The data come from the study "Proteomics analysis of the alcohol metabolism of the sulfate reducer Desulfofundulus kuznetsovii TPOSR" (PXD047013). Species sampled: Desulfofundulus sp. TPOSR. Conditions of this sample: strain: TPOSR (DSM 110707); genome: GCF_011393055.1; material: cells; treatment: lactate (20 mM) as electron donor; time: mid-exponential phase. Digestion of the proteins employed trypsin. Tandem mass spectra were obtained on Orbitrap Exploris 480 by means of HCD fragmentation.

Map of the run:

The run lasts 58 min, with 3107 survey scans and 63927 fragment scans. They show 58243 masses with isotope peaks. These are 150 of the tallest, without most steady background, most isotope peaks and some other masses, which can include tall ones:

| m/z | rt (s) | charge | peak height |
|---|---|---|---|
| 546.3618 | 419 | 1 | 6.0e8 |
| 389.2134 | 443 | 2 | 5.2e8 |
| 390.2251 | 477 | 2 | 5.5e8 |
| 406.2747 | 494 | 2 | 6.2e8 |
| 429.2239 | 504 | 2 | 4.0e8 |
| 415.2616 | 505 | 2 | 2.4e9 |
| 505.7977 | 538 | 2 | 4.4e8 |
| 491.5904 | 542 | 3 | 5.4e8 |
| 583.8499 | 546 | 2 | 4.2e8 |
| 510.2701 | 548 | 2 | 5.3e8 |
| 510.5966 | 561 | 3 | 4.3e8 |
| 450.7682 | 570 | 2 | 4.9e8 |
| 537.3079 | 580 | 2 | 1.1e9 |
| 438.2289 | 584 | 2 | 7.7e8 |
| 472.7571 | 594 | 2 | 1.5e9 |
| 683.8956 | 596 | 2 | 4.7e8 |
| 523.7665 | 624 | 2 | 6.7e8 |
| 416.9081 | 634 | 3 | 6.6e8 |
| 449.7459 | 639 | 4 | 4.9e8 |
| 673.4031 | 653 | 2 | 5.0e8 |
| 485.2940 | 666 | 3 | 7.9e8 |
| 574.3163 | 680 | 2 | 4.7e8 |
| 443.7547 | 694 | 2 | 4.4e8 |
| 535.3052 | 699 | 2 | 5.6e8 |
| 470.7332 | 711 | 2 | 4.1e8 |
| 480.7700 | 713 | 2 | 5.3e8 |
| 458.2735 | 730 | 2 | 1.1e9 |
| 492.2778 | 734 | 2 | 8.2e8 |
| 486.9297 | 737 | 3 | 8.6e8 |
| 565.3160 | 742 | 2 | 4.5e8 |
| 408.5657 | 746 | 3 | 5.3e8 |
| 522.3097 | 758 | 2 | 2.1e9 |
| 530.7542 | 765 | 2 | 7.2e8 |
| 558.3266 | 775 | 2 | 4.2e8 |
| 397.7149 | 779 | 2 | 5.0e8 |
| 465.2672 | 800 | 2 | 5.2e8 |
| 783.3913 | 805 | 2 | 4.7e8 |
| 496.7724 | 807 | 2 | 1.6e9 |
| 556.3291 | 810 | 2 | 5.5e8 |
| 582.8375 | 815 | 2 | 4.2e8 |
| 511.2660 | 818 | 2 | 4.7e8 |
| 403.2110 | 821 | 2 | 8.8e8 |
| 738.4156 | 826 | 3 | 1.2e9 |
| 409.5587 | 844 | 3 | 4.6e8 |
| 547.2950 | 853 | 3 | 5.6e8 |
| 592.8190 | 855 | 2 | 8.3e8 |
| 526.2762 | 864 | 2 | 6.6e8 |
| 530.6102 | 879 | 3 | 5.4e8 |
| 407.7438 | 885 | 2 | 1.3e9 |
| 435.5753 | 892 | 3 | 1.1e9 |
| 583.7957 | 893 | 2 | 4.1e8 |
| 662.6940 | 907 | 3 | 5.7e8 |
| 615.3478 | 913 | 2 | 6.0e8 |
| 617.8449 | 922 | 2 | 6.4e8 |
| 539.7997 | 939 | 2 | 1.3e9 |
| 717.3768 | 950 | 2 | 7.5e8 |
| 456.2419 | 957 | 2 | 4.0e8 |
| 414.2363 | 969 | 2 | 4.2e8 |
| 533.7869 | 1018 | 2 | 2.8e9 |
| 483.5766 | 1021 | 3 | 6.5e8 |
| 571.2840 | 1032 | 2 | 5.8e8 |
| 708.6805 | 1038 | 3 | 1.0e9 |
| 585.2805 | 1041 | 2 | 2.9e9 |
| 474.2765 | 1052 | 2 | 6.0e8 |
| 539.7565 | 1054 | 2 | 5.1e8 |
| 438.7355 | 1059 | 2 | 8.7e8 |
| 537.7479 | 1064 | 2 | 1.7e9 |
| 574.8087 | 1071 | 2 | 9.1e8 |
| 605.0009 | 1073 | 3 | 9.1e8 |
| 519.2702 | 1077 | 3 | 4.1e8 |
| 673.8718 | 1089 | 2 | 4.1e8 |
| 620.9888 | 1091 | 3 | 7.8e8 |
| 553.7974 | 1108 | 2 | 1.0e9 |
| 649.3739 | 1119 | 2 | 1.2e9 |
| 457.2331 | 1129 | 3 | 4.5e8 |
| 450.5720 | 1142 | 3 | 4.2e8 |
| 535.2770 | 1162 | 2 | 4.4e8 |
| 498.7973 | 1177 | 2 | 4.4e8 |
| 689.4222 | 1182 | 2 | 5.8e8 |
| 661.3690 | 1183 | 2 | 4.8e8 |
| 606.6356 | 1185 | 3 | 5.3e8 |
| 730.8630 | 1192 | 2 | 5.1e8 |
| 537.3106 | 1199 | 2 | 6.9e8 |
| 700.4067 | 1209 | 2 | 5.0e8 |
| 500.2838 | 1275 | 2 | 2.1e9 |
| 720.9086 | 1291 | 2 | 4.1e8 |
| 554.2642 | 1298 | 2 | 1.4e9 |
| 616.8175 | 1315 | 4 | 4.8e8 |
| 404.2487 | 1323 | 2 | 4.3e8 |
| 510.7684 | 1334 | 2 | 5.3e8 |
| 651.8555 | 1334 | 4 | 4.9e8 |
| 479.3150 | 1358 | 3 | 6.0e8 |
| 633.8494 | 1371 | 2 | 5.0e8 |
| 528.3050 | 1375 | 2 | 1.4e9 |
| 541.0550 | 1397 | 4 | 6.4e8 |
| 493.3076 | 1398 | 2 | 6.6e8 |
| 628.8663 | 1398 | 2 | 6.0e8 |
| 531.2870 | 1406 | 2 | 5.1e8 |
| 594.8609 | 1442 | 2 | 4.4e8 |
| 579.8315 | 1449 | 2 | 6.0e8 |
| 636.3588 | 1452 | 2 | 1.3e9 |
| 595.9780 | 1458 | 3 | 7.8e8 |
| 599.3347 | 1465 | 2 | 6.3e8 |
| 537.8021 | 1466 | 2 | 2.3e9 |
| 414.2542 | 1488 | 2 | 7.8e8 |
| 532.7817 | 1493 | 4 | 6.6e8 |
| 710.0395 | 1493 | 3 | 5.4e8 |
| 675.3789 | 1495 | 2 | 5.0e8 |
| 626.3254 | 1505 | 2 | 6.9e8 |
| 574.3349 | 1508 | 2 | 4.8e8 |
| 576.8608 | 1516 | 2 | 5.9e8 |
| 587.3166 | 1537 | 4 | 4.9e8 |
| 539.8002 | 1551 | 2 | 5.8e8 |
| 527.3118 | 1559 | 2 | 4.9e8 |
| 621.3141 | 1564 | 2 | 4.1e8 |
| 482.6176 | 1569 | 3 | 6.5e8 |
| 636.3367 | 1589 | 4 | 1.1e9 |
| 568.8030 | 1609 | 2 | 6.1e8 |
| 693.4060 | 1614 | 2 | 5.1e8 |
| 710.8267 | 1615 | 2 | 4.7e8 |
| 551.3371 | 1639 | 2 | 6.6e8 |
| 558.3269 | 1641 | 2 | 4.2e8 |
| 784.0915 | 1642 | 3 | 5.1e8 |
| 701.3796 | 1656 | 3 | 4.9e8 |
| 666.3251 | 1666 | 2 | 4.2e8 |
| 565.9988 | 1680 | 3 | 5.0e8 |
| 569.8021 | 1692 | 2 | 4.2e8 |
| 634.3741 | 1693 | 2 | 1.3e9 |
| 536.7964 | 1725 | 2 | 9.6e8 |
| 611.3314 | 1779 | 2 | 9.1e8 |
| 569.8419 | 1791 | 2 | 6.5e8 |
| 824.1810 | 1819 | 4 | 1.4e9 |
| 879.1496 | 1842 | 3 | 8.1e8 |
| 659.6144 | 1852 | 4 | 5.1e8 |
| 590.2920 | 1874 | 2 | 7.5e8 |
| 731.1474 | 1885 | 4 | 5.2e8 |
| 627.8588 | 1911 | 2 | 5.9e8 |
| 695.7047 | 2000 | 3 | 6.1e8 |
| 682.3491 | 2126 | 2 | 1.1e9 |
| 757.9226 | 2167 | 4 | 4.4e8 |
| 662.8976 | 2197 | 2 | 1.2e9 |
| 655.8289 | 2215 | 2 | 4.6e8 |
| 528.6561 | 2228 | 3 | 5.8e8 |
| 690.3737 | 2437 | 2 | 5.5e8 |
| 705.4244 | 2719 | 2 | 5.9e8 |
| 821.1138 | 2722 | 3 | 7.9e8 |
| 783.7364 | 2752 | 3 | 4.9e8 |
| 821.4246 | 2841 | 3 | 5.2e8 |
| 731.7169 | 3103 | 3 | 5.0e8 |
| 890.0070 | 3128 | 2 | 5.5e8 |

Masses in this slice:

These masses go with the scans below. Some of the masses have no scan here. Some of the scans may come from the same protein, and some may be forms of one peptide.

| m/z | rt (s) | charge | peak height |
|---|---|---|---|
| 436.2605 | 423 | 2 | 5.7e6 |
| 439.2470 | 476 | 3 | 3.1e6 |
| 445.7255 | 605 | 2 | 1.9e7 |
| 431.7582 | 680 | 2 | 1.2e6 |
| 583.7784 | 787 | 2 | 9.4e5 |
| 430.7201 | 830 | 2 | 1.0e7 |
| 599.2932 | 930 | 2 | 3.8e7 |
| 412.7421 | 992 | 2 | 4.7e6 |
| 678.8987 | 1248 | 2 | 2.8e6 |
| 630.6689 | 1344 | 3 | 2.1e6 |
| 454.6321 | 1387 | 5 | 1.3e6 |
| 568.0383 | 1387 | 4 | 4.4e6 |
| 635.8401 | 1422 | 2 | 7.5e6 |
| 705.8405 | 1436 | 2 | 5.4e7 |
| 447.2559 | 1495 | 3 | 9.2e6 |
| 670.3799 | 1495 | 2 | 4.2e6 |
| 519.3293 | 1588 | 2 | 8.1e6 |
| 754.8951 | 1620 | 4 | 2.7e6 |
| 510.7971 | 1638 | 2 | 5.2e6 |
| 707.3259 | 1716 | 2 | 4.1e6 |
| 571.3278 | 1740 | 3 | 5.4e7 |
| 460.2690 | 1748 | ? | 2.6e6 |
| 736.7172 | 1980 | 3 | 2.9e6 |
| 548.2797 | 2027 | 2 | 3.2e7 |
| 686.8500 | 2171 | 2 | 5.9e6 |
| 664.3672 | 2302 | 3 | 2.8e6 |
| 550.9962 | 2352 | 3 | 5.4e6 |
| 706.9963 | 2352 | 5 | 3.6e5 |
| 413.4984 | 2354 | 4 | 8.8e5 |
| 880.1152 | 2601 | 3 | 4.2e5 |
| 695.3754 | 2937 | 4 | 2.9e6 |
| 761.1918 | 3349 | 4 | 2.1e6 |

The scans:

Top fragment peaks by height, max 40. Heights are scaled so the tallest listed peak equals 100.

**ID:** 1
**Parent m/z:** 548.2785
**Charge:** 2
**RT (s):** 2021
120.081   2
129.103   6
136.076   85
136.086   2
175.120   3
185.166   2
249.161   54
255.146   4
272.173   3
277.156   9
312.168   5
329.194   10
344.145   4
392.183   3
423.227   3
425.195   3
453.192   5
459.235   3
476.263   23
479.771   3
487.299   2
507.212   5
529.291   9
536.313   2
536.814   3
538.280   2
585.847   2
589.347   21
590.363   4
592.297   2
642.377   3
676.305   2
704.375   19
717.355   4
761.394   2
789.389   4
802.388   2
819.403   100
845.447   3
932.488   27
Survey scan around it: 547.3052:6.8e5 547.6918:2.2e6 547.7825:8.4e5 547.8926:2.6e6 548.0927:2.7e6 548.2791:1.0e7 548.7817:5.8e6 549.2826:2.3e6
Identified fragments: Imm-F = 120.081 | Imm-Y = 136.076 | y1 = 175.120 | a2 = 249.161 | y2-NH3 = 255.146 | y2 = 272.173 | b2 = 277.156 | y3-NH3 = 312.168 | y3 = 329.194 | internal-LDD = 344.145 | b3 = 392.183 | y4-NH3 = 459.235 | y4 = 476.263 | b4 = 507.212 | y5 = 589.347 | y6 = 704.375 | y7 = 819.403 | y8 = 932.488
ID: YLDDIFGPR
Estimated probability: 99%
Protein: Alanine dehydrogenase (SAMN02745219_00489, A0A1M6BS08, Desulfofundulus thermosubterraneus)
Likely also present: RPDGSYIKFDENAAVIIKDDKSPR/5 at m/z 547.69, with y4 = 487.299 | b6 = 676.305 | y6 = 717.355 | b7 = 789.389 | y7 = 845.447

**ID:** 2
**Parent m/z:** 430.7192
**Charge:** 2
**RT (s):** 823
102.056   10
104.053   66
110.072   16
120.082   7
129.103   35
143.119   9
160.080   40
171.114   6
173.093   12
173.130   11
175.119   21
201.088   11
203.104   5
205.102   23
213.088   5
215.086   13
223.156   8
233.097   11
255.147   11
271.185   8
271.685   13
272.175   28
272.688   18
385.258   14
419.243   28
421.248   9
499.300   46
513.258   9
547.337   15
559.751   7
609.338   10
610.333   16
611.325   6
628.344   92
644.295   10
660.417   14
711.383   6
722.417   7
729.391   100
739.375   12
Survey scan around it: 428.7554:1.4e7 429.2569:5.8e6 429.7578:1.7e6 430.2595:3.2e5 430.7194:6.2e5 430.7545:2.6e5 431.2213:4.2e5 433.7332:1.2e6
Identified fragments: Imm-E = 102.056 | Imm-M = 104.053 | y1 = 175.119 | a2 = 205.102 | b2-H2O = 215.086 | b2 = 233.097 | y2-NH3 = 255.147 | y2 = 272.175 | y3 = 385.258 | y4 = 499.300 | y5-H2O = 610.333 | y5 = 628.344 | y6-H2O = 711.383 | y6 = 729.391
ID: MTENLPR
Estimated probability: 99%
Protein: DUF4351 domain-containing protein (SAMN02745219_02160, A0A1M6I080, Desulfofundulus thermosubterraneus)

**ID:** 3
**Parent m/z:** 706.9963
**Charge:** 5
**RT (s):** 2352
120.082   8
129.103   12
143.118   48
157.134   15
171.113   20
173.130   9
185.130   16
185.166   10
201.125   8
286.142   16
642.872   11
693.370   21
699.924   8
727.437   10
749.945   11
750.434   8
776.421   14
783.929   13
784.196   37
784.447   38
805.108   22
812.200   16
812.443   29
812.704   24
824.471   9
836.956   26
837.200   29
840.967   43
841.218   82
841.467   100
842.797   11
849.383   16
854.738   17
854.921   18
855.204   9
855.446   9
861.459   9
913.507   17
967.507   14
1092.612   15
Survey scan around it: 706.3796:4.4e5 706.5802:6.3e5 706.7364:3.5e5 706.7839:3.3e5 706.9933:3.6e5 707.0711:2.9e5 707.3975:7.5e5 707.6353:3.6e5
Identified fragments: a2 = 143.118 | b2 = 171.113 | b3 = 286.142 | y11^2+ = 642.872 | y13^2+ = 749.945 | b15-H2O^2+ = 812.443 | y7 = 824.471 | b9 = 913.507
ID: AVDLGSITREEIKKTNNYTLYALLPLADRPR
Estimated probability: 60%
Protein: DUF4351 domain-containing protein (SAMN02745219_02160, A0A1M6I080, Desulfofundulus thermosubterraneus), if the peptide is right

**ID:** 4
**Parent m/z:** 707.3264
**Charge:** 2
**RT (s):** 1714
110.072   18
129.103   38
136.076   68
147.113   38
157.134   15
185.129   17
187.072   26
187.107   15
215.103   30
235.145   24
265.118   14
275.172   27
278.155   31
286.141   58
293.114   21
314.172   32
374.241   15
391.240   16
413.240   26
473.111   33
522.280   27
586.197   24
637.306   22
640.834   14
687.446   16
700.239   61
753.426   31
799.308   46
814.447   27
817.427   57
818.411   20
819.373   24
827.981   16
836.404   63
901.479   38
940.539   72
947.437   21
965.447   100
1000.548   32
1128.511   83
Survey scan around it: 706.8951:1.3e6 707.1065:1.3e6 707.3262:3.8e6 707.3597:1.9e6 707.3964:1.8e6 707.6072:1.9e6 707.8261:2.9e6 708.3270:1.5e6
Identified fragments: y1-H2O = 129.103 | Imm-Y = 136.076 | y1 = 147.113 | b2 = 187.072 | internal-DV-CO = 187.107 | internal-DV = 215.103 | internal-YE-CO = 265.118 | y2 = 278.155 | b3 = 286.141 | internal-YE = 293.114 | y3 = 391.240 | y4 = 522.280 | y5 = 637.306 | y7-NH3 = 819.373 | y7 = 836.404 | y8-H2O = 947.437 | y8 = 965.447 | y9 = 1128.511
ID: ADVYEQADMIMK
Estimated probability: 99%
Protein: Alanine dehydrogenase (SAMN02745219_00489, A0A1M6BS08, Desulfofundulus thermosubterraneus)

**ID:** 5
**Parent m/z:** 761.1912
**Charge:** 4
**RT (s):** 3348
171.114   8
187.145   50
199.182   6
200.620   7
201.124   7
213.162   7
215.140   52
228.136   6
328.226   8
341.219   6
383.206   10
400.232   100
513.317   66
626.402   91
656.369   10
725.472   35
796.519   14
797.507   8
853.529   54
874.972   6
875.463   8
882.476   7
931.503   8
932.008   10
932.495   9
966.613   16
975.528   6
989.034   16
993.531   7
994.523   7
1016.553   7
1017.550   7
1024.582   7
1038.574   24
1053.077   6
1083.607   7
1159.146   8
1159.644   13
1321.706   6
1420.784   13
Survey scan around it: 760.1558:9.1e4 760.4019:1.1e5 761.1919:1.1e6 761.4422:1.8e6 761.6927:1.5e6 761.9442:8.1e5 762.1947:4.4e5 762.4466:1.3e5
Identified fragments: internal-AV = 171.114 | a2 = 187.145 | y4^2+ = 200.620 | internal-IS = 201.124 | internal-LV = 213.162 | b2 = 215.140 | internal-NI = 228.136 | b3 = 328.226 | internal-VIGA = 341.219 | y4-NH3 = 383.206 | y4 = 400.232 | y5 = 513.317 | y6 = 626.402 | y7 = 725.472 | y9 = 853.529 | b16^2+ = 874.972 | b17^2+ = 932.495 | y10 = 966.613 | b9-H2O = 975.528 | b18^2+ = 989.034 | b9 = 993.531 | b19^2+ = 1038.574 | b22^2+ = 1159.146 | b22^2+ M+1 = 1159.644 | b12 = 1321.706 | b13 = 1420.784
ID: TLISTSYNIKEAVKEADLVIGAVLIPGAR
Estimated probability: 99%
Protein: Alanine dehydrogenase (SAMN02745219_00489, A0A1M6BS08, Desulfofundulus thermosubterraneus)

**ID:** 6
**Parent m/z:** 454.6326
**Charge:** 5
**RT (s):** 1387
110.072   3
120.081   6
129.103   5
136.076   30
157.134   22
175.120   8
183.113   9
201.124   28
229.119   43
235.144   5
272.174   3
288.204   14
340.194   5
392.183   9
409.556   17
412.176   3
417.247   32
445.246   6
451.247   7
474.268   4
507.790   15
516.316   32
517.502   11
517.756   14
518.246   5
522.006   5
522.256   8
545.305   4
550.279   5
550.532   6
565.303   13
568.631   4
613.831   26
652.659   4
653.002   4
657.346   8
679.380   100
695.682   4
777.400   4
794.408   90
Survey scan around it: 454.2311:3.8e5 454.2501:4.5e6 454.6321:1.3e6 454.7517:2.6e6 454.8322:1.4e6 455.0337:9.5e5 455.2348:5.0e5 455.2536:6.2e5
Identified fragments: Imm-H = 110.072 | Imm-F = 120.081 | a2 = 157.134 | y1 = 175.120 | y10^3+ = 409.556 | y7^2+ = 451.247 | y8^2+ = 507.790 | y9^2+ = 565.303 | y14^3+ = 568.631 | y10^2+ = 613.831 | y16^3+ = 652.659 | y11^2+ = 657.346
ID: AIEDHFDKSPDLEEQLRAR
Estimated probability: 99%
Protein: UTP--glucose-1-phosphate uridylyltransferase (SAMN02745219_02181, A0A1M6I1H1, Desulfofundulus thermosubterraneus)

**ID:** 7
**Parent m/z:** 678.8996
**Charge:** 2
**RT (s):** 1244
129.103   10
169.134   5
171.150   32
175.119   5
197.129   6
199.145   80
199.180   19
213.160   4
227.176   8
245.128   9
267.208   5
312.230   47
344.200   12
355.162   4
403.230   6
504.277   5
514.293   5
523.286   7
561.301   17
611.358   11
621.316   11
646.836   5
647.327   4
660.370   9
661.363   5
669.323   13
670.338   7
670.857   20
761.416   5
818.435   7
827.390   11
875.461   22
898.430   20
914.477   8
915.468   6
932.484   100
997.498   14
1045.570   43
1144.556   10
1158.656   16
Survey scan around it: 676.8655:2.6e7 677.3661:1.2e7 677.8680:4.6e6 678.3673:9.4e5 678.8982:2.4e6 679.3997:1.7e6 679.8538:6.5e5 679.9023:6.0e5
Identified fragments: y1-H2O = 129.103 | a2 = 171.150 | b2 = 199.145 | internal-II-CO = 199.180 | internal-VI = 213.160 | internal-II = 227.176 | b3 = 312.230 | y4 = 403.230 | y5 = 504.277 | y12^2+ = 523.286 | y6 = 561.301 | y7 = 660.370 | y8 = 761.416 | y9 = 818.435 | y10 = 875.461 | y11-H2O = 914.477 | y11-NH3 = 915.468 | y11 = 932.484 | y12 = 1045.570 | y13 = 1158.656
ID: VVIIGGGTVGTNAAK
Estimated probability: 99%
Protein: Alanine dehydrogenase (SAMN02745219_00489, A0A1M6BS08, Desulfofundulus thermosubterraneus)

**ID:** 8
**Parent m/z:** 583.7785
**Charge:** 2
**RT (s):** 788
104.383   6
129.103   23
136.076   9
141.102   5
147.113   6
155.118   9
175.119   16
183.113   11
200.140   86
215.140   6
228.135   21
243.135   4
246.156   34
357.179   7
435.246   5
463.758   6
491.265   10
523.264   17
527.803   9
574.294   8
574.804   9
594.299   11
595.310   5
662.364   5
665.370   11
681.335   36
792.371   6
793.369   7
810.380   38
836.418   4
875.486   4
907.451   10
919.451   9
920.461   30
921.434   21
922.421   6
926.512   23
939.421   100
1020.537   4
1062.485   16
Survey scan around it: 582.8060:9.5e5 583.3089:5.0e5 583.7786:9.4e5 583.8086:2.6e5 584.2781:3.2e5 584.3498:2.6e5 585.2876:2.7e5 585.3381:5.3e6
Identified fragments: Imm-Y = 136.076 | y1 = 175.119 | a2 = 200.140 | internal-IE-CO = 215.140 | b2 = 228.135 | internal-IE = 243.135 | b3 = 357.179 | y4 = 523.264 | y5 = 594.299 | y6 = 681.335 | y7-H2O = 792.371 | y7 = 810.380 | y8 = 939.421
ID: NIEESAGYQR
Estimated probability: 99%
Protein: DUF4351 domain-containing protein (SAMN02745219_02160, A0A1M6I080, Desulfofundulus thermosubterraneus)

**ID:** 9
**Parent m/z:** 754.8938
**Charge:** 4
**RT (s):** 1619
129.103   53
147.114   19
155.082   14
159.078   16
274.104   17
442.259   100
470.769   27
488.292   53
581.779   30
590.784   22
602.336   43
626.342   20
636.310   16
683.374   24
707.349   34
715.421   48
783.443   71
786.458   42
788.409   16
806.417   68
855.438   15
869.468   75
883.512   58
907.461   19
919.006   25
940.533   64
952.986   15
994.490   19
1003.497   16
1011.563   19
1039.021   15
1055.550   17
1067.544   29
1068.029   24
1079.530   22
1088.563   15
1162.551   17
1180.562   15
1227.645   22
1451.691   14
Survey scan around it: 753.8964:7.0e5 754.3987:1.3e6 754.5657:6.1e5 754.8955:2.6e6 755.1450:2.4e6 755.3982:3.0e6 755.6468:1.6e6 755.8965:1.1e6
Identified fragments: y1-H2O = 129.103 | y1 = 147.114 | internal-GP = 155.082 | b2 = 159.078 | internal-TGD = 274.104 | y8^2+ = 442.259 | y9^2+ = 470.769 | y4 = 488.292 | b13-H2O^2+ = 581.779 | b13^2+ = 590.784 | y5 = 602.336 | b7 = 636.310 | b8 = 707.349 | y6 = 715.421 | y15^2+ = 783.443 | y7 = 786.458 | b9-H2O = 788.409 | b9 = 806.417 | y17^2+ = 869.468 | y8 = 883.512 | b10 = 907.461 | y18^2+ = 919.006 | y9 = 940.533 | b20^2+ = 952.986 | b21-H2O^2+ = 994.490 | b21^2+ = 1003.497 | y10 = 1011.563 | b22^2+ = 1039.021 | y21^2+ = 1055.550 | b23^2+ = 1067.544 | b12 = 1079.530 | b13-H2O = 1162.551 | b13 = 1180.562 | y12 = 1227.645 | b16 = 1451.691
ID: GTPTHAAAVTGDTVGDPLKDTAGPAINPMIK
Estimated probability: 99%
Protein: K(+)-insensitive pyrophosphate-energized proton pump (hppA, A0A1M6C5N9, Desulfofundulus thermosubterraneus)

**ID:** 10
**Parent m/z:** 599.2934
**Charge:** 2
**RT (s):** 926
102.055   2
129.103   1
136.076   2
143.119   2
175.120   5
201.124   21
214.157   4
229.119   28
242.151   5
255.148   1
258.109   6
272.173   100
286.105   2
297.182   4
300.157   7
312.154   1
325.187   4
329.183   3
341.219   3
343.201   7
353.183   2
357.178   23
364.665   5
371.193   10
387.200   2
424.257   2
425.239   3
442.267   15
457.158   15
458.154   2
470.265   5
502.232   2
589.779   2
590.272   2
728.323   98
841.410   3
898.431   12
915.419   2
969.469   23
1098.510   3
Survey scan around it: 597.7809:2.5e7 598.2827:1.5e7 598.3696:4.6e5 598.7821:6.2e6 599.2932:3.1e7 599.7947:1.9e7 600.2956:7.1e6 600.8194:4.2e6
Identified fragments: Imm-E = 102.055 | y1 = 175.120 | a2 = 201.124 | b2 = 229.119 | internal-AGI = 242.151 | y2-NH3 = 255.148 | internal-EAG = 258.109 | y2 = 272.173 | b3 = 300.157 | a4 = 329.183 | b4 = 357.178 | y6^2+ = 364.665 | internal-EAGI = 371.193 | y3 = 387.200 | a5 = 442.267 | internal-PEDD = 457.158 | b5 = 470.265 | y4 = 502.232 | y6 = 728.323 | y7 = 841.410 | y8 = 898.431 | y9 = 969.469 | y10 = 1098.510
ID: VEAGIPEDDPR
Estimated probability: 99%
Protein: K(+)-insensitive pyrophosphate-energized proton pump (hppA, A0A1M6C5N9, Desulfofundulus thermosubterraneus)

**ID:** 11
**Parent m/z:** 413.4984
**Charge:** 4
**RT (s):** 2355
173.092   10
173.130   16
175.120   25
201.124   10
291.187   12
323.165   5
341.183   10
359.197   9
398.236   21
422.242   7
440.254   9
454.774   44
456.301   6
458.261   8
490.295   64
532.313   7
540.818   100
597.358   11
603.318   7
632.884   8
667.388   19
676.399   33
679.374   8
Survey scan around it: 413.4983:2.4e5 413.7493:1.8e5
Identified fragments: internal-TA = 173.092 | internal-SL-CO = 173.130 | y1 = 175.120 | internal-SL = 201.124 | y4^2+ = 291.187 | y6^2+ = 398.236 | b5-H2O = 440.254 | y7^2+ = 454.774 | b5 = 458.261 | y8^2+ = 490.295 | y9-NH3^2+ = 532.313 | y9^2+ = 540.818 | y10^2+ = 597.358 | y11^2+ = 632.884 | y12-H2O^2+ = 667.388 | y12^2+ = 676.399 | y5-NH3 = 679.374
ID: VSLSAITALVDRLHR
Estimated probability: 99%
Protein: DNA-binding transcriptional regulator, MarR family (SAMN02745219_02163, A0A1M6I0H4, Desulfofundulus thermosubterraneus)

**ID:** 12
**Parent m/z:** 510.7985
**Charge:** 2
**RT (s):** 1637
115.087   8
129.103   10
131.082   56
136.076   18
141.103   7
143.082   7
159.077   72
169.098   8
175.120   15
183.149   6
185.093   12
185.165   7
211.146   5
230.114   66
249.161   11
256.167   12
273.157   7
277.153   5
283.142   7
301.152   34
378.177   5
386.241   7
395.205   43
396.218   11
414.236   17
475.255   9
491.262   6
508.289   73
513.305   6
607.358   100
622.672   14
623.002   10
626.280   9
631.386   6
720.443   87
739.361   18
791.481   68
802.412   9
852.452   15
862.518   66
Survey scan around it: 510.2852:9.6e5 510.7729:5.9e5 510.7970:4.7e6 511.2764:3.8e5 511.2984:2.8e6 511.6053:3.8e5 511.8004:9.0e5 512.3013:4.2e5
Identified fragments: internal-AA-CO = 115.087 | a2 = 131.082 | Imm-Y = 136.076 | internal-AA = 143.082 | b2 = 159.077 | y1 = 175.120 | b3 = 230.114 | internal-AAL = 256.167 | a4 = 273.157 | b4-H2O = 283.142 | b4 = 301.152 | y3-NH3 = 378.177 | a5 = 386.241 | y3 = 395.205 | b5 = 414.236 | y4-NH3 = 491.262 | y4 = 508.289 | b6 = 513.305 | y5 = 607.358 | y6 = 720.443 | y7 = 791.481 | y8 = 862.518
ID: SAAALVLGYR
Estimated probability: 99%
Protein: Cobyrinate a,c-diamide synthase (cbiA, A0A1M6B9Z2, Desulfofundulus thermosubterraneus)

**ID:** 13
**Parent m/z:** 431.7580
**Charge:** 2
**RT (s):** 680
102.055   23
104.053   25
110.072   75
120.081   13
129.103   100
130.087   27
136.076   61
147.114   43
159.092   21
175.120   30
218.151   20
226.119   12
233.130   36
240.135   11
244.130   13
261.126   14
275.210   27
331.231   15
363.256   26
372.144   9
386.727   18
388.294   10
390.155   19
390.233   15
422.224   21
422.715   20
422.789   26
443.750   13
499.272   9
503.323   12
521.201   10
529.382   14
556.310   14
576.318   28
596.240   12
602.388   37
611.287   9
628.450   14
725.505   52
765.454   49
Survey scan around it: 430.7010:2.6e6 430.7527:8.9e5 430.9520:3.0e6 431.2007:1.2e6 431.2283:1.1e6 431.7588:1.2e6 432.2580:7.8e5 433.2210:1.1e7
Identified fragments: y1-H2O = 129.103 | y1-NH3 = 130.087 | Imm-Y = 136.076 | y1 = 147.114 | a2 = 233.130 | b2 = 261.126 | y3 = 388.294 | y4 = 503.323 | y5 = 602.388 | y6 = 765.454
ID: PYVDKIK
Estimated probability: 98%
Protein: DUF4351 domain-containing protein (SAMN02745219_02160, A0A1M6I080, Desulfofundulus thermosubterraneus)

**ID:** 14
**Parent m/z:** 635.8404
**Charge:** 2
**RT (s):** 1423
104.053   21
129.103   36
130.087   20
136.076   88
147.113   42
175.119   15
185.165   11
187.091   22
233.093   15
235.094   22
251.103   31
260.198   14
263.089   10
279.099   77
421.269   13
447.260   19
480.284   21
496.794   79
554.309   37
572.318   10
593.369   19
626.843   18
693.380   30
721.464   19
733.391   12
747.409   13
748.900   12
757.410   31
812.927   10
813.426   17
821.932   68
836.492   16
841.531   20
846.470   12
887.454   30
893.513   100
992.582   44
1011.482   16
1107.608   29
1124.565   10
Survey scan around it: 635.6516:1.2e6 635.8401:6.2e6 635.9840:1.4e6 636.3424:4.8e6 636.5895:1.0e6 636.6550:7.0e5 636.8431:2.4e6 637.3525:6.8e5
Identified fragments: y1-H2O = 129.103 | y1-NH3 = 130.087 | Imm-Y = 136.076 | y1 = 147.113 | a2 = 251.103 | y2 = 260.198 | b2 = 279.099 | y8^2+ = 447.260 | y4 = 480.284 | y9^2+ = 496.794 | y10^2+ = 554.309 | y5 = 593.369 | y6 = 721.464 | y7 = 836.492 | y8 = 893.513 | y9 = 992.582 | b9 = 1011.482 | y10 = 1107.608 | b10 = 1124.565
ID: YDVGDKLGYLK
Estimated probability: 99%
Protein: a variant or close relative of UTP--glucose-1-phosphate uridylyltransferase (SAMN02745219_02181, A0A1M6I1H1, Desulfofundulus thermosubterraneus)

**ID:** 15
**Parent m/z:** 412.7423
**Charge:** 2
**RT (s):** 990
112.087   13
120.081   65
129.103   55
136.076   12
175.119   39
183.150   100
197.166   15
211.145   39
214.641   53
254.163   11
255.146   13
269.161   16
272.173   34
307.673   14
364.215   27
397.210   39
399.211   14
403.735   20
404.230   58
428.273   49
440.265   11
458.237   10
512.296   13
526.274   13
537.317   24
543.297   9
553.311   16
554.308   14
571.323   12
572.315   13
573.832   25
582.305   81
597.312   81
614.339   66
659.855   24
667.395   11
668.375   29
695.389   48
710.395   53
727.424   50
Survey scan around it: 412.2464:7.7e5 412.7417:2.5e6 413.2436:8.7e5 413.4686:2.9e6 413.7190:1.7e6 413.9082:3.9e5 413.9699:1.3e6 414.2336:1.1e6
Identified fragments: Imm-R-NH3 = 112.087 | y1 = 175.119 | a2 = 183.150 | b2 = 211.145 | y2-H2O = 254.163 | y2-NH3 = 255.146 | y2 = 272.173 | y5^2+ = 307.673 | y6^2+ = 364.215 | b4 = 397.210 | parent-H2O^2+ = 403.735 | parent-NH3^2+ = 404.230 | y3 = 428.273 | y4-NH3 = 526.274 | y4 = 543.297 | b5 = 553.311 | y5-NH3 = 597.312 | y5 = 614.339 | y6-NH3 = 710.395 | y6 = 727.424
ID: PLADRPR
Estimated probability: 99%
Protein: DUF4351 domain-containing protein (SAMN02745219_02160, A0A1M6I080, Desulfofundulus thermosubterraneus)

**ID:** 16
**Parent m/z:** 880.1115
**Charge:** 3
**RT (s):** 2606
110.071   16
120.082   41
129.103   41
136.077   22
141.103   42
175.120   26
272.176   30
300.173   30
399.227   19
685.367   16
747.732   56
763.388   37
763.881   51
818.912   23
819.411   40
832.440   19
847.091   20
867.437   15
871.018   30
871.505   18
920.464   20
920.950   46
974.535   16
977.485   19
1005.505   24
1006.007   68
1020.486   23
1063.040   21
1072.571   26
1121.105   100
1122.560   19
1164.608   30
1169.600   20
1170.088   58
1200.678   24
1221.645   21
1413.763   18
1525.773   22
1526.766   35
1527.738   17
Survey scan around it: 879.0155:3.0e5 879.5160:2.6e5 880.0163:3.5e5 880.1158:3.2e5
Identified fragments: no assignments
ID: unassigned

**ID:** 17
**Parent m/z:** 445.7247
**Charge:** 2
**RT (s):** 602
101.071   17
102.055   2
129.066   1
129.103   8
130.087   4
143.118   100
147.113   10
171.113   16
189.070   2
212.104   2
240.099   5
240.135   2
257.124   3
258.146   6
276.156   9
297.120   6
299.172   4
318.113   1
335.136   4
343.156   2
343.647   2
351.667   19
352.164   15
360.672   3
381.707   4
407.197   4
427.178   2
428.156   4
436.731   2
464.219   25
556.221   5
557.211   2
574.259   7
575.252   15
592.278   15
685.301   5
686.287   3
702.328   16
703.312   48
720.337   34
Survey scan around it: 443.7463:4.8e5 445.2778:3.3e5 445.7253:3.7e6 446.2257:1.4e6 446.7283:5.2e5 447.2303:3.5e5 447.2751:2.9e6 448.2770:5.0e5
Identified fragments: Imm-Q = 101.071 | Imm-E = 102.055 | y1-H2O = 129.103 | y1-NH3 = 130.087 | a2 = 143.118 | y1 = 147.113 | b2 = 171.113 | internal-GM = 189.070 | internal-QQ = 257.124 | y2-H2O = 258.146 | y2 = 276.156 | b3 = 299.172 | internal-GME = 318.113 | y6-H2O^2+ = 351.667 | y6^2+ = 360.672 | y3 = 407.197 | y4 = 464.219 | y5-NH3 = 575.252 | y5 = 592.278 | y6-H2O = 702.328 | y6-NH3 = 703.312 | y6 = 720.337
ID: GIQQGMEK
Estimated probability: 99%
Protein: a variant or close relative of DUF4351 domain-containing protein (SAMN02745219_02160, A0A1M6I080, Desulfofundulus thermosubterraneus)

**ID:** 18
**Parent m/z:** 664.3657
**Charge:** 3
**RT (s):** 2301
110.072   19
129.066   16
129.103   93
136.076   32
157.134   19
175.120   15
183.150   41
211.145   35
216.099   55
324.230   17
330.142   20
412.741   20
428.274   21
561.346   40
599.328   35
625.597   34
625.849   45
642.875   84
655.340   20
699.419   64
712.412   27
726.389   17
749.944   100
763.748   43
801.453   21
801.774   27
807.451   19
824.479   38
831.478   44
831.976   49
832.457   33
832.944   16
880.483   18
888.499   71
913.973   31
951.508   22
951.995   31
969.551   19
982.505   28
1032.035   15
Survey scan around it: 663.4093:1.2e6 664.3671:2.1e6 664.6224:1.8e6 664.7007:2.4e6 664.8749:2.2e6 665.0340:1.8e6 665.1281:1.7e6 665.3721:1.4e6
Identified fragments: Imm-Y = 136.076 | y1 = 175.120 | internal-LP-CO = 183.150 | internal-LP = 211.145 | b2 = 216.099 | internal-LLP = 324.230 | b3 = 330.142 | y7^2+ = 412.741 | y3 = 428.274 | y10^2+ = 561.346 | y11^2+ = 642.875 | y12^2+ = 699.419 | y13^2+ = 749.944 | y7-NH3 = 807.451 | y7 = 824.479 | y14^2+ = 831.478 | y14^2+ M+1 = 831.976 | y15^2+ = 888.499
ID: TNNYTLYALLPLADRPR
Estimated probability: 99%
Protein: DUF4351 domain-containing protein (SAMN02745219_02160, A0A1M6I080, Desulfofundulus thermosubterraneus)

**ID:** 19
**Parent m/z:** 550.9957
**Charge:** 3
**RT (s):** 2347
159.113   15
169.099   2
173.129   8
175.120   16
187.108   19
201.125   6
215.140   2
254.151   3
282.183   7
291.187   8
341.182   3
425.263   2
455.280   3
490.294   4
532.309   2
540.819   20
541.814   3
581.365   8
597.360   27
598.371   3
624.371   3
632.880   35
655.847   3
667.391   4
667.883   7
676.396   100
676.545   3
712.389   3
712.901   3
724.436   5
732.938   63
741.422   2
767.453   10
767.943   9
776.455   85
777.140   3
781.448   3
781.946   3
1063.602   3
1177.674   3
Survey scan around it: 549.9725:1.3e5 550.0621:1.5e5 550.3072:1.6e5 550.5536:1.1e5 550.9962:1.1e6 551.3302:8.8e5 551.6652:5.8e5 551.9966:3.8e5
Same neutral mass as scan 11, at another charge and at about the same time. Shared peaks include that scan's y1, y4^2+, y8^2+, y9^2+, y10^2+, y11^2+ and y12^2+.
Identified fragments: a2 = 159.113 | b2-H2O = 169.099 | internal-SL-CO = 173.129 | y1 = 175.120 | b2 = 187.108 | internal-SL = 201.125 | internal-IT = 215.140 | b3-H2O = 282.183 | y4^2+ = 291.187 | y3 = 425.263 | y8^2+ = 490.294 | y9-NH3^2+ = 532.309 | y9^2+ = 540.819 | y4 = 581.365 | y10^2+ = 597.360 | y11-NH3^2+ = 624.371 | y11^2+ = 632.880 | y12-H2O^2+ = 667.391 | y12-NH3^2+ = 667.883 | y12^2+ = 676.396 | y13^2+ = 732.938 | y14-H2O^2+ = 767.453 | y14-NH3^2+ = 767.943 | y14^2+ = 776.455 | y9-NH3 = 1063.602
ID: VSLSAITALVDRLHR
Estimated probability: 99%
Protein: DNA-binding transcriptional regulator, MarR family (SAMN02745219_02163, A0A1M6I0H4, Desulfofundulus thermosubterraneus)

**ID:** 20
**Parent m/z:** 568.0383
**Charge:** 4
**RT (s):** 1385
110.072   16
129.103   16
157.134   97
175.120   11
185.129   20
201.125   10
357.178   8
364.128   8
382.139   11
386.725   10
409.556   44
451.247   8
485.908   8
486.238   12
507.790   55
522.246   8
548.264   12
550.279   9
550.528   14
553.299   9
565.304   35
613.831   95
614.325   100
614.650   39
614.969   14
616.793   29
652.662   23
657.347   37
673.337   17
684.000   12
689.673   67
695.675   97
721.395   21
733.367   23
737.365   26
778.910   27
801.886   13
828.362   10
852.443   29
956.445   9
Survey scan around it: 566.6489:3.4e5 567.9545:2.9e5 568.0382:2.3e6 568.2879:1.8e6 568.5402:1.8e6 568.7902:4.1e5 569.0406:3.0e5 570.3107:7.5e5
The same neutral mass as scan 6, in a different charge state and at about the same time. Recurring here: scan 6's y1, y7^2+, y8^2+, y9^2+, y10^2+, y10^3+, y11^2+ and y16^3+.
Identified fragments: Imm-H = 110.072 | a2 = 157.134 | y1 = 175.120 | b2 = 185.129 | internal-EDH-H2O = 364.128 | internal-EDH = 382.139 | y6^2+ = 386.725 | y10^3+ = 409.556 | y7^2+ = 451.247 | y8^2+ = 507.790 | b9^2+ = 522.246 | y18^4+ = 550.279 | y18^4+ M+1 = 550.528 | y9^2+ = 565.304 | y10^2+ = 613.831 | y16^3+ = 652.662 | y11^2+ = 657.347 | y17^3+ = 695.675 | y12^2+ = 721.395 | y18^3+ = 733.367 | y13^2+ = 778.910 | b7 = 828.362 | y14^2+ = 852.443 | b8 = 956.445
ID: AIEDHFDKSPDLEEQLRAR
Estimated probability: 99%
Protein: UTP--glucose-1-phosphate uridylyltransferase (SAMN02745219_02181, A0A1M6I1H1, Desulfofundulus thermosubterraneus)

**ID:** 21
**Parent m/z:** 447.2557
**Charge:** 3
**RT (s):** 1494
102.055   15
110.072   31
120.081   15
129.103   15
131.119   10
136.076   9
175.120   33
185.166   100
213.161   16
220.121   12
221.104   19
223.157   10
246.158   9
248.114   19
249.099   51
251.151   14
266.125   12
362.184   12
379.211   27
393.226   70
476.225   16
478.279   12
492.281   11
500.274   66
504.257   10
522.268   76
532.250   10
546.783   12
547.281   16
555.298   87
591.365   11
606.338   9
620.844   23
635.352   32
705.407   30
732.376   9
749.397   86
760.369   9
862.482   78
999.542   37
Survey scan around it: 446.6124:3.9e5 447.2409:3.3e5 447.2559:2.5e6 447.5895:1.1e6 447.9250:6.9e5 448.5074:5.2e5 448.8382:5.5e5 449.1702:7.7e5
Identified fragments: Imm-E = 102.055 | Imm-H = 110.072 | Imm-F = 120.081 | y1 = 175.120 | a2 = 185.166 | b2 = 213.161 | internal-HL-CO = 223.157 | y2 = 246.158 | internal-HL = 251.151 | internal-QH = 266.125 | internal-IQH = 379.211 | y3 = 393.226 | b4 = 478.279 | y8^2+ = 500.274 | y4-H2O = 504.257 | y4 = 522.268 | y9-H2O^2+ = 555.298 | b5 = 591.365 | y10^2+ = 620.844 | y5 = 635.352 | b6 = 705.407 | y6-NH3 = 732.376 | y6 = 749.397 | y7 = 862.482 | y8 = 999.542
ID: VIQHLNIEFAR
Estimated probability: 99%
Protein: DUF4351 domain-containing protein (SAMN02745219_02160, A0A1M6I080, Desulfofundulus thermosubterraneus)

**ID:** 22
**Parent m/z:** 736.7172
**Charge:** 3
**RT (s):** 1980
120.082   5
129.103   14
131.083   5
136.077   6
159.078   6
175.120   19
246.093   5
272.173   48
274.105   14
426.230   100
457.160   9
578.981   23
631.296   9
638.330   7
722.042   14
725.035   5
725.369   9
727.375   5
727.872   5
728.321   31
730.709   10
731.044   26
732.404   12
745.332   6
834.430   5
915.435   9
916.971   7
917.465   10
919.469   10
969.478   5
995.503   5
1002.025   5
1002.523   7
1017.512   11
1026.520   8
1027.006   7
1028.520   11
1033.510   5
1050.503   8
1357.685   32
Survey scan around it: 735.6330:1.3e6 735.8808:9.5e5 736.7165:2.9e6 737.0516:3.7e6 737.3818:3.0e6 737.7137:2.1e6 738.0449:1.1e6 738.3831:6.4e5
Identified fragments: no assignments
ID: none found

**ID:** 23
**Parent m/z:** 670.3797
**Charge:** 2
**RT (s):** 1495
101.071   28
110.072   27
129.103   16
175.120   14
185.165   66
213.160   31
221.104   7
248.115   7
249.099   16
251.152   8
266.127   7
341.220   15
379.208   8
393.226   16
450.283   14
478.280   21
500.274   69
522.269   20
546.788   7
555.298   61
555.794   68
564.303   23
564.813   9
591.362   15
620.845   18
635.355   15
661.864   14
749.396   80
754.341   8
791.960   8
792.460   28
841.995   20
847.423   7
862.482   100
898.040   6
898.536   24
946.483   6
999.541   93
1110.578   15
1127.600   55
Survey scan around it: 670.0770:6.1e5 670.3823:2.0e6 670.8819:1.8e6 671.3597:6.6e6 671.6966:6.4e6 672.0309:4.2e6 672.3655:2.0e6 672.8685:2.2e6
The same neutral mass as scan 21, in a different charge state and at about the same time. The peaks in common include that scan's y3, y4, y5, y6, y7, y8, y8^2+ and y10^2+.
Identified fragments: Imm-Q = 101.071 | Imm-H = 110.072 | y1 = 175.120 | a2 = 185.165 | b2 = 213.160 | internal-HL = 251.152 | internal-QH = 266.127 | b3 = 341.220 | internal-IQH = 379.208 | y3 = 393.226 | a4 = 450.283 | b4 = 478.280 | y8^2+ = 500.274 | y4 = 522.269 | y9-H2O^2+ = 555.298 | y9-NH3^2+ = 555.794 | y9^2+ = 564.303 | b5 = 591.362 | y10^2+ = 620.845 | y5 = 635.355 | parent-NH3^2+ = 661.864 | y6 = 749.396 | y7 = 862.482 | y8 = 999.541 | y9-NH3 = 1110.578 | y9 = 1127.600
ID: VIQHLNIEFAR
Estimated probability: 99%
Protein: DUF4351 domain-containing protein (SAMN02745219_02160, A0A1M6I080, Desulfofundulus thermosubterraneus)

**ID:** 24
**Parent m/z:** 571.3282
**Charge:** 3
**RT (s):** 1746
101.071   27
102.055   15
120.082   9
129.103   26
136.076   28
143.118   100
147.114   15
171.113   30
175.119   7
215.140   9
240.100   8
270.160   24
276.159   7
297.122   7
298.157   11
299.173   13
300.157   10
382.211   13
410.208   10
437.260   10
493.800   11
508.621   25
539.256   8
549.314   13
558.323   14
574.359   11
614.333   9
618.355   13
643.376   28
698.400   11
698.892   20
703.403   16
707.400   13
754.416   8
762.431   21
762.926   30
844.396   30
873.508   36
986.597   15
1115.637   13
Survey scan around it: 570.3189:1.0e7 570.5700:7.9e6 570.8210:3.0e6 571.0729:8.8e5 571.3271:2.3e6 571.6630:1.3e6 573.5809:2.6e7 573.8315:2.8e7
Identified fragments: Imm-Q = 101.071 | Imm-E = 102.055 | y1-H2O = 129.103 | a2 = 143.118 | y1 = 147.114 | b2 = 171.113 | y2 = 276.159 | b3 = 299.173 | internal-GIE = 300.157 | b4-NH3 = 410.208 | y8^2+ = 437.260 | y9^2+ = 493.800 | y10-H2O^2+ = 549.314 | y10^2+ = 558.323 | y5 = 574.359 | y12^2+ = 643.376 | y13-H2O^2+ = 698.400 | y13-NH3^2+ = 698.892 | y6 = 703.403 | y13^2+ = 707.400 | y14-H2O^2+ = 762.431 | y14-NH3^2+ = 762.926 | y8 = 873.508 | y9 = 986.597 | y10 = 1115.637
ID: GIQQGIEIGIEKGIEK
Estimated probability: 99%
Protein: DUF4351 domain-containing protein (SAMN02745219_02160, A0A1M6I080, Desulfofundulus thermosubterraneus)

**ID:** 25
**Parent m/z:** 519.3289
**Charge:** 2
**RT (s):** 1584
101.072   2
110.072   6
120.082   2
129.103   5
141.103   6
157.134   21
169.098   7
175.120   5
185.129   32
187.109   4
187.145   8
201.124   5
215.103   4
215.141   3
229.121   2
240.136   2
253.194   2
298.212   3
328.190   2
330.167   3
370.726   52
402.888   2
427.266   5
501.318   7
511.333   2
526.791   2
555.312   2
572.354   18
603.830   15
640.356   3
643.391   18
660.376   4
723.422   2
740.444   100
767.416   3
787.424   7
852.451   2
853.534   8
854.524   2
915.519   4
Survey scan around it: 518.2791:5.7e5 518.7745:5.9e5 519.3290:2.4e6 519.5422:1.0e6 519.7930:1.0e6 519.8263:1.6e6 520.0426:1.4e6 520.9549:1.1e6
Identified fragments: internal-PA-CO = 141.103 | a2 = 157.134 | internal-PA = 169.098 | y1 = 175.120 | b2 = 185.129 | internal-PAA = 240.136 | b3 = 298.212 | y8^2+ = 370.726 | y9^2+ = 427.266 | y5 = 501.318 | y6 = 572.354 | y7 = 643.391 | y8-NH3 = 723.422 | y8 = 740.444 | y9 = 853.534
ID: AIIPAAGLGVR
Estimated probability: 99%
Protein: UTP--glucose-1-phosphate uridylyltransferase (SAMN02745219_02181, A0A1M6I1H1, Desulfofundulus thermosubterraneus)
Likely also present: VDITLDVLPGHKFTGHVAR/4 at m/z 519.55, with b2 = 215.103 | b3 = 328.190 | y6 = 640.356 | y7 = 787.424 | y8 = 915.519

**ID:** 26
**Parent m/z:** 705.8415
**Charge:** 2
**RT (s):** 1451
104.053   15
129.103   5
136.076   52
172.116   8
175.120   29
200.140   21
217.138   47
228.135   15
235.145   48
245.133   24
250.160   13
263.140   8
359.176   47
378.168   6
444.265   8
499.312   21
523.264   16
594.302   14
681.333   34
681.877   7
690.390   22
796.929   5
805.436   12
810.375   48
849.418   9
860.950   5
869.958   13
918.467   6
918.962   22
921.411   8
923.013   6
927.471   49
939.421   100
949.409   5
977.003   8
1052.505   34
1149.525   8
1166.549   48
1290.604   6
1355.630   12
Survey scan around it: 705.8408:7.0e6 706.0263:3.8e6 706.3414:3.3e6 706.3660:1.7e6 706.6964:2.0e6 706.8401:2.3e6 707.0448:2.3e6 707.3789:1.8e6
Compared with scan 8, this peptide measures about 244.13 Da heavier. The peaks in common include scan 8's y1, y4, y5, y6, y7 and y8.
Identified fragments: Imm-M = 104.053 | Imm-Y = 136.076 | y1 = 175.120 | internal-LN-CO = 200.140 | a2 = 217.138 | internal-LN = 228.135 | b2 = 245.133 | b3 = 359.176 | y4 = 523.264 | y5 = 594.302 | y6 = 681.333 | y7 = 810.375 | y8-H2O = 921.411 | y8 = 939.421 | y9 = 1052.505 | y10-NH3 = 1149.525 | y10 = 1166.549
ID: MLNIEESAGYQR
Estimated probability: 99%
Protein: DUF4351 domain-containing protein (SAMN02745219_02160, A0A1M6I080, Desulfofundulus thermosubterraneus)

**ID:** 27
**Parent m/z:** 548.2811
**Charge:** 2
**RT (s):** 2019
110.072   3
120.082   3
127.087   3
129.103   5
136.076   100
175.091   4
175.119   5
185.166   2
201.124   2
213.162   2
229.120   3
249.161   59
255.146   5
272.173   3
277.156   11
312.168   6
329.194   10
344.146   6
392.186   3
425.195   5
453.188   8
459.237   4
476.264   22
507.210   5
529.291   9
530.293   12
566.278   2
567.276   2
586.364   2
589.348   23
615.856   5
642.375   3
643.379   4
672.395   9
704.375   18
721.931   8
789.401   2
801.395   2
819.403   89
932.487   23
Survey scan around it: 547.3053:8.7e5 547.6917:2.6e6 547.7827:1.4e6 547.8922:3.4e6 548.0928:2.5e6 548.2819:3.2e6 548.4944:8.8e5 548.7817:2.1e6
Same precursor as scan 1 and at about the same time. Recurring here: scan 1's y1, y2, y3, y4, y5, y6, y7 and y8.
Identified fragments: Imm-F = 120.082 | Imm-Y = 136.076 | y1 = 175.119 | internal-LD-CO = 201.124 | internal-LD = 229.120 | a2 = 249.161 | y2-NH3 = 255.146 | y2 = 272.173 | b2 = 277.156 | y3-NH3 = 312.168 | y3 = 329.194 | internal-LDD = 344.146 | b3 = 392.186 | y4-NH3 = 459.237 | y4 = 476.264 | b4 = 507.210 | y5 = 589.348 | y6 = 704.375 | y7-H2O = 801.395 | y7 = 819.403 | y8 = 932.487
ID: YLDDIFGPR
Estimated probability: 99%
Protein: Alanine dehydrogenase (SAMN02745219_00489, A0A1M6BS08, Desulfofundulus thermosubterraneus)

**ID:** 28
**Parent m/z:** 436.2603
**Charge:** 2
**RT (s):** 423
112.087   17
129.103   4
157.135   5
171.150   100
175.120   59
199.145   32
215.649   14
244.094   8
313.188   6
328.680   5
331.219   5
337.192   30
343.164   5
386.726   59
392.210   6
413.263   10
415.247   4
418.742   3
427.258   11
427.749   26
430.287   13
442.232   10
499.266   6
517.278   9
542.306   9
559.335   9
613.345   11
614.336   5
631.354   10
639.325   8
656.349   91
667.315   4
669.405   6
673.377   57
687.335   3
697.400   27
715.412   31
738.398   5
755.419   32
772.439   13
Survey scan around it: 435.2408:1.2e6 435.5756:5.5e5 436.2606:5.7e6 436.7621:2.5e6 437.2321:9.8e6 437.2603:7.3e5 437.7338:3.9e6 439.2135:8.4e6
Identified fragments: Imm-R-NH3 = 112.087 | a2 = 171.150 | y1 = 175.120 | b2 = 199.145 | internal-NE = 244.094 | b3 = 313.188 | y5-NH3^2+ = 328.680 | y2 = 331.219 | y5^2+ = 337.192 | internal-VNE = 343.164 | y6^2+ = 386.726 | y3-NH3 = 413.263 | parent-H2O^2+ = 427.258 | parent-NH3^2+ = 427.749 | y3 = 430.287 | b4 = 442.232 | internal-NEVR = 499.266 | y4-NH3 = 542.306 | y4 = 559.335 | y5-NH3 = 656.349 | a6 = 669.405 | y5 = 673.377 | b6 = 697.400 | y6-NH3 = 755.419 | y6 = 772.439
ID: VVNEVRR
Estimated probability: 99%
Protein: K(+)-insensitive pyrophosphate-energized proton pump (hppA, A0A1M6C5N9, Desulfofundulus thermosubterraneus)

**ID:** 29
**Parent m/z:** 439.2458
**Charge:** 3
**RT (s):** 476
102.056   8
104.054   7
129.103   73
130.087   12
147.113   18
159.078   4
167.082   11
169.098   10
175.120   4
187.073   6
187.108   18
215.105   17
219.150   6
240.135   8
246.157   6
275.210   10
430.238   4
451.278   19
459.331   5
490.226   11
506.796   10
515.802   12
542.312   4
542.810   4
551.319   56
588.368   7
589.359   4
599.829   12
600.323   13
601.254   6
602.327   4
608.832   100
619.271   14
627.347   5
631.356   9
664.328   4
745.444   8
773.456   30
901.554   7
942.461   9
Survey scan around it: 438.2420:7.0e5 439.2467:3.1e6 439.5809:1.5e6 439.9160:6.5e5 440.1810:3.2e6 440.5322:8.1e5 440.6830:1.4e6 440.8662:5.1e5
Identified fragments: Imm-E = 102.056 | y1-H2O = 129.103 | y1-NH3 = 130.087 | y1 = 147.113 | internal-DA-CO = 159.078 | internal-DA = 187.073 | a2 = 187.108 | b2 = 215.105 | y2 = 275.210 | y8^2+ = 451.278 | y4 = 459.331 | y9-H2O^2+ = 506.796 | y9^2+ = 515.802 | y10-H2O^2+ = 542.312 | y10-NH3^2+ = 542.810 | y10^2+ = 551.319 | y5 = 588.368 | y11-H2O^2+ = 599.829 | y11-NH3^2+ = 600.323 | y11^2+ = 608.832 | y7 = 773.456 | y8 = 901.554
ID: VDAEKGQEALKK
Estimated probability: 99%
Protein: DctP family TRAP transporter solute-binding subunit (GFC01_00345, A0A6N7IM54, Desulfofundulus thermobenzoicus)

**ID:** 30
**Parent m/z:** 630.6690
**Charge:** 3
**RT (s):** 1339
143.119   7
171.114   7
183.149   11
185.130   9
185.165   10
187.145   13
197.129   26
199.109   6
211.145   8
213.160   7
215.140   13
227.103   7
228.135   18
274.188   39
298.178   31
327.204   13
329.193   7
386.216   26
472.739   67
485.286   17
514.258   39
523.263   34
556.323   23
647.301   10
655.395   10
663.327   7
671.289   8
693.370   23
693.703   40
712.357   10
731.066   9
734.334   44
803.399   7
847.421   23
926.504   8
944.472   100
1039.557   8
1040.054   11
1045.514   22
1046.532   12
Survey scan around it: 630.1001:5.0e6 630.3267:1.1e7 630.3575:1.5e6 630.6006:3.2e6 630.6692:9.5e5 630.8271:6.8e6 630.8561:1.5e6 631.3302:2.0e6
Identified fragments: b2 = 185.130 | y15^2+ = 803.399
ID: IAVGM[Oxidation]GADVTIIDKNAER as its M+1 isotope
Estimated probability: 30%
Protein: Alanine dehydrogenase (SAMN02745219_00489, A0A1M6BS08, Desulfofundulus thermosubterraneus), if the peptide is right

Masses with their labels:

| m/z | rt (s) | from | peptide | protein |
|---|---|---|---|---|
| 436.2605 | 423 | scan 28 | VVNEVRR | hppA |
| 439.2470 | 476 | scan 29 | VDAEKGQEALKK | DctP family TRAP transporter solute-binding subunit (A0A6N7IM54) |
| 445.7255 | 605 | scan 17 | GIQQGMEK | a variant or close relative of DUF4351 domain-containing protein (A0A1M6I080) |
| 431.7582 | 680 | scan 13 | PYVDKIK | DUF4351 domain-containing protein (A0A1M6I080) |
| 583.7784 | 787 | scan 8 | NIEESAGYQR | DUF4351 domain-containing protein (A0A1M6I080) |
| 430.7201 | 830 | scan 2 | MTENLPR | DUF4351 domain-containing protein (A0A1M6I080) |
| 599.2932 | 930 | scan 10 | VEAGIPEDDPR | hppA |
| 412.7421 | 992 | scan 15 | PLADRPR | DUF4351 domain-containing protein (A0A1M6I080) |
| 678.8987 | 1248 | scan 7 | VVIIGGGTVGTNAAK | Alanine dehydrogenase (A0A1M6BS08) |
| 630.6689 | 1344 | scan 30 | IAVGM[Oxidation]GADVTIIDKNAER as its M+1 isotope (only a guess) | Alanine dehydrogenase (A0A1M6BS08), if the peptide is right |
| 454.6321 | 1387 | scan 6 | AIEDHFDKSPDLEEQLRAR | UTP--glucose-1-phosphate uridylyltransferase (A0A1M6I1H1) |
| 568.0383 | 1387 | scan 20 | AIEDHFDKSPDLEEQLRAR | UTP--glucose-1-phosphate uridylyltransferase (A0A1M6I1H1) |
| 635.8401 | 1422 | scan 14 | YDVGDKLGYLK | a variant or close relative of UTP--glucose-1-phosphate uridylyltransferase (A0A1M6I1H1) |
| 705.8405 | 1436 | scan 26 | MLNIEESAGYQR | DUF4351 domain-containing protein (A0A1M6I080) |
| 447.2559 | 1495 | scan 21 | VIQHLNIEFAR | DUF4351 domain-containing protein (A0A1M6I080) |
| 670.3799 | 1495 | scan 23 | VIQHLNIEFAR | DUF4351 domain-containing protein (A0A1M6I080) |
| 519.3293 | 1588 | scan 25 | AIIPAAGLGVR | UTP--glucose-1-phosphate uridylyltransferase (A0A1M6I1H1) |
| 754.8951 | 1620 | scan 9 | GTPTHAAAVTGDTVGDPLKDTAGPAINPMIK | hppA |
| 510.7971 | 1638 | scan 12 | SAAALVLGYR | cbiA |
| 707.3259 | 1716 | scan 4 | ADVYEQADMIMK | Alanine dehydrogenase (A0A1M6BS08) |
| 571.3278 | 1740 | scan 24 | GIQQGIEIGIEKGIEK | DUF4351 domain-containing protein (A0A1M6I080) |
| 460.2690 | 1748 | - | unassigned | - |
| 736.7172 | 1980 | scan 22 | unassigned | - |
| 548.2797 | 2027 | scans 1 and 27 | YLDDIFGPR | Alanine dehydrogenase (A0A1M6BS08) |
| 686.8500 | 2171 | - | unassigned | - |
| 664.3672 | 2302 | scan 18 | TNNYTLYALLPLADRPR | DUF4351 domain-containing protein (A0A1M6I080) |
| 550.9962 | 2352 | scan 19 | VSLSAITALVDRLHR | DNA-binding transcriptional regulator, MarR family (A0A1M6I0H4) |
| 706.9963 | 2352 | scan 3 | AVDLGSITREEIKKTNNYTLYALLPLADRPR (uncertain) | DUF4351 domain-containing protein (A0A1M6I080), if the peptide is right |
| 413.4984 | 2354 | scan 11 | VSLSAITALVDRLHR | DNA-binding transcriptional regulator, MarR family (A0A1M6I0H4) |
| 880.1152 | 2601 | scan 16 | unassigned | - |
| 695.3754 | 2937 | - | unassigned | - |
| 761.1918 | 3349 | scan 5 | TLISTSYNIKEAVKEADLVIGAVLIPGAR | Alanine dehydrogenase (A0A1M6BS08) |

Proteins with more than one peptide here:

- Scans 1, 4, 5, 7 and 27: 4 peptides of Alanine dehydrogenase (SAMN02745219_00489, A0A1M6BS08, Desulfofundulus thermosubterraneus). These scans cover residues 62-73, 171-185, 206-214 and 217-245 of its 381 residues. Scan 30 may belong here too.
- Scans 2, 8, 13, 15, 17, 18, 21, 23, 24 and 26: 9 peptides of DUF4351 domain-containing protein (SAMN02745219_02160, A0A1M6I080, Desulfofundulus thermosubterraneus) or of its close relatives. Scan 3 may belong here too.
- Scans 6, 14, 20 and 25: 3 peptides of UTP--glucose-1-phosphate uridylyltransferase (SAMN02745219_02181, A0A1M6I1H1, Desulfofundulus thermosubterraneus) or of its close relatives.
- Scans 9, 10 and 28: 3 peptides of K(+)-insensitive pyrophosphate-energized proton pump (hppA, A0A1M6C5N9, Desulfofundulus thermosubterraneus). These scans cover residues 190-200, 521-527 and 623-653 of its 671 residues.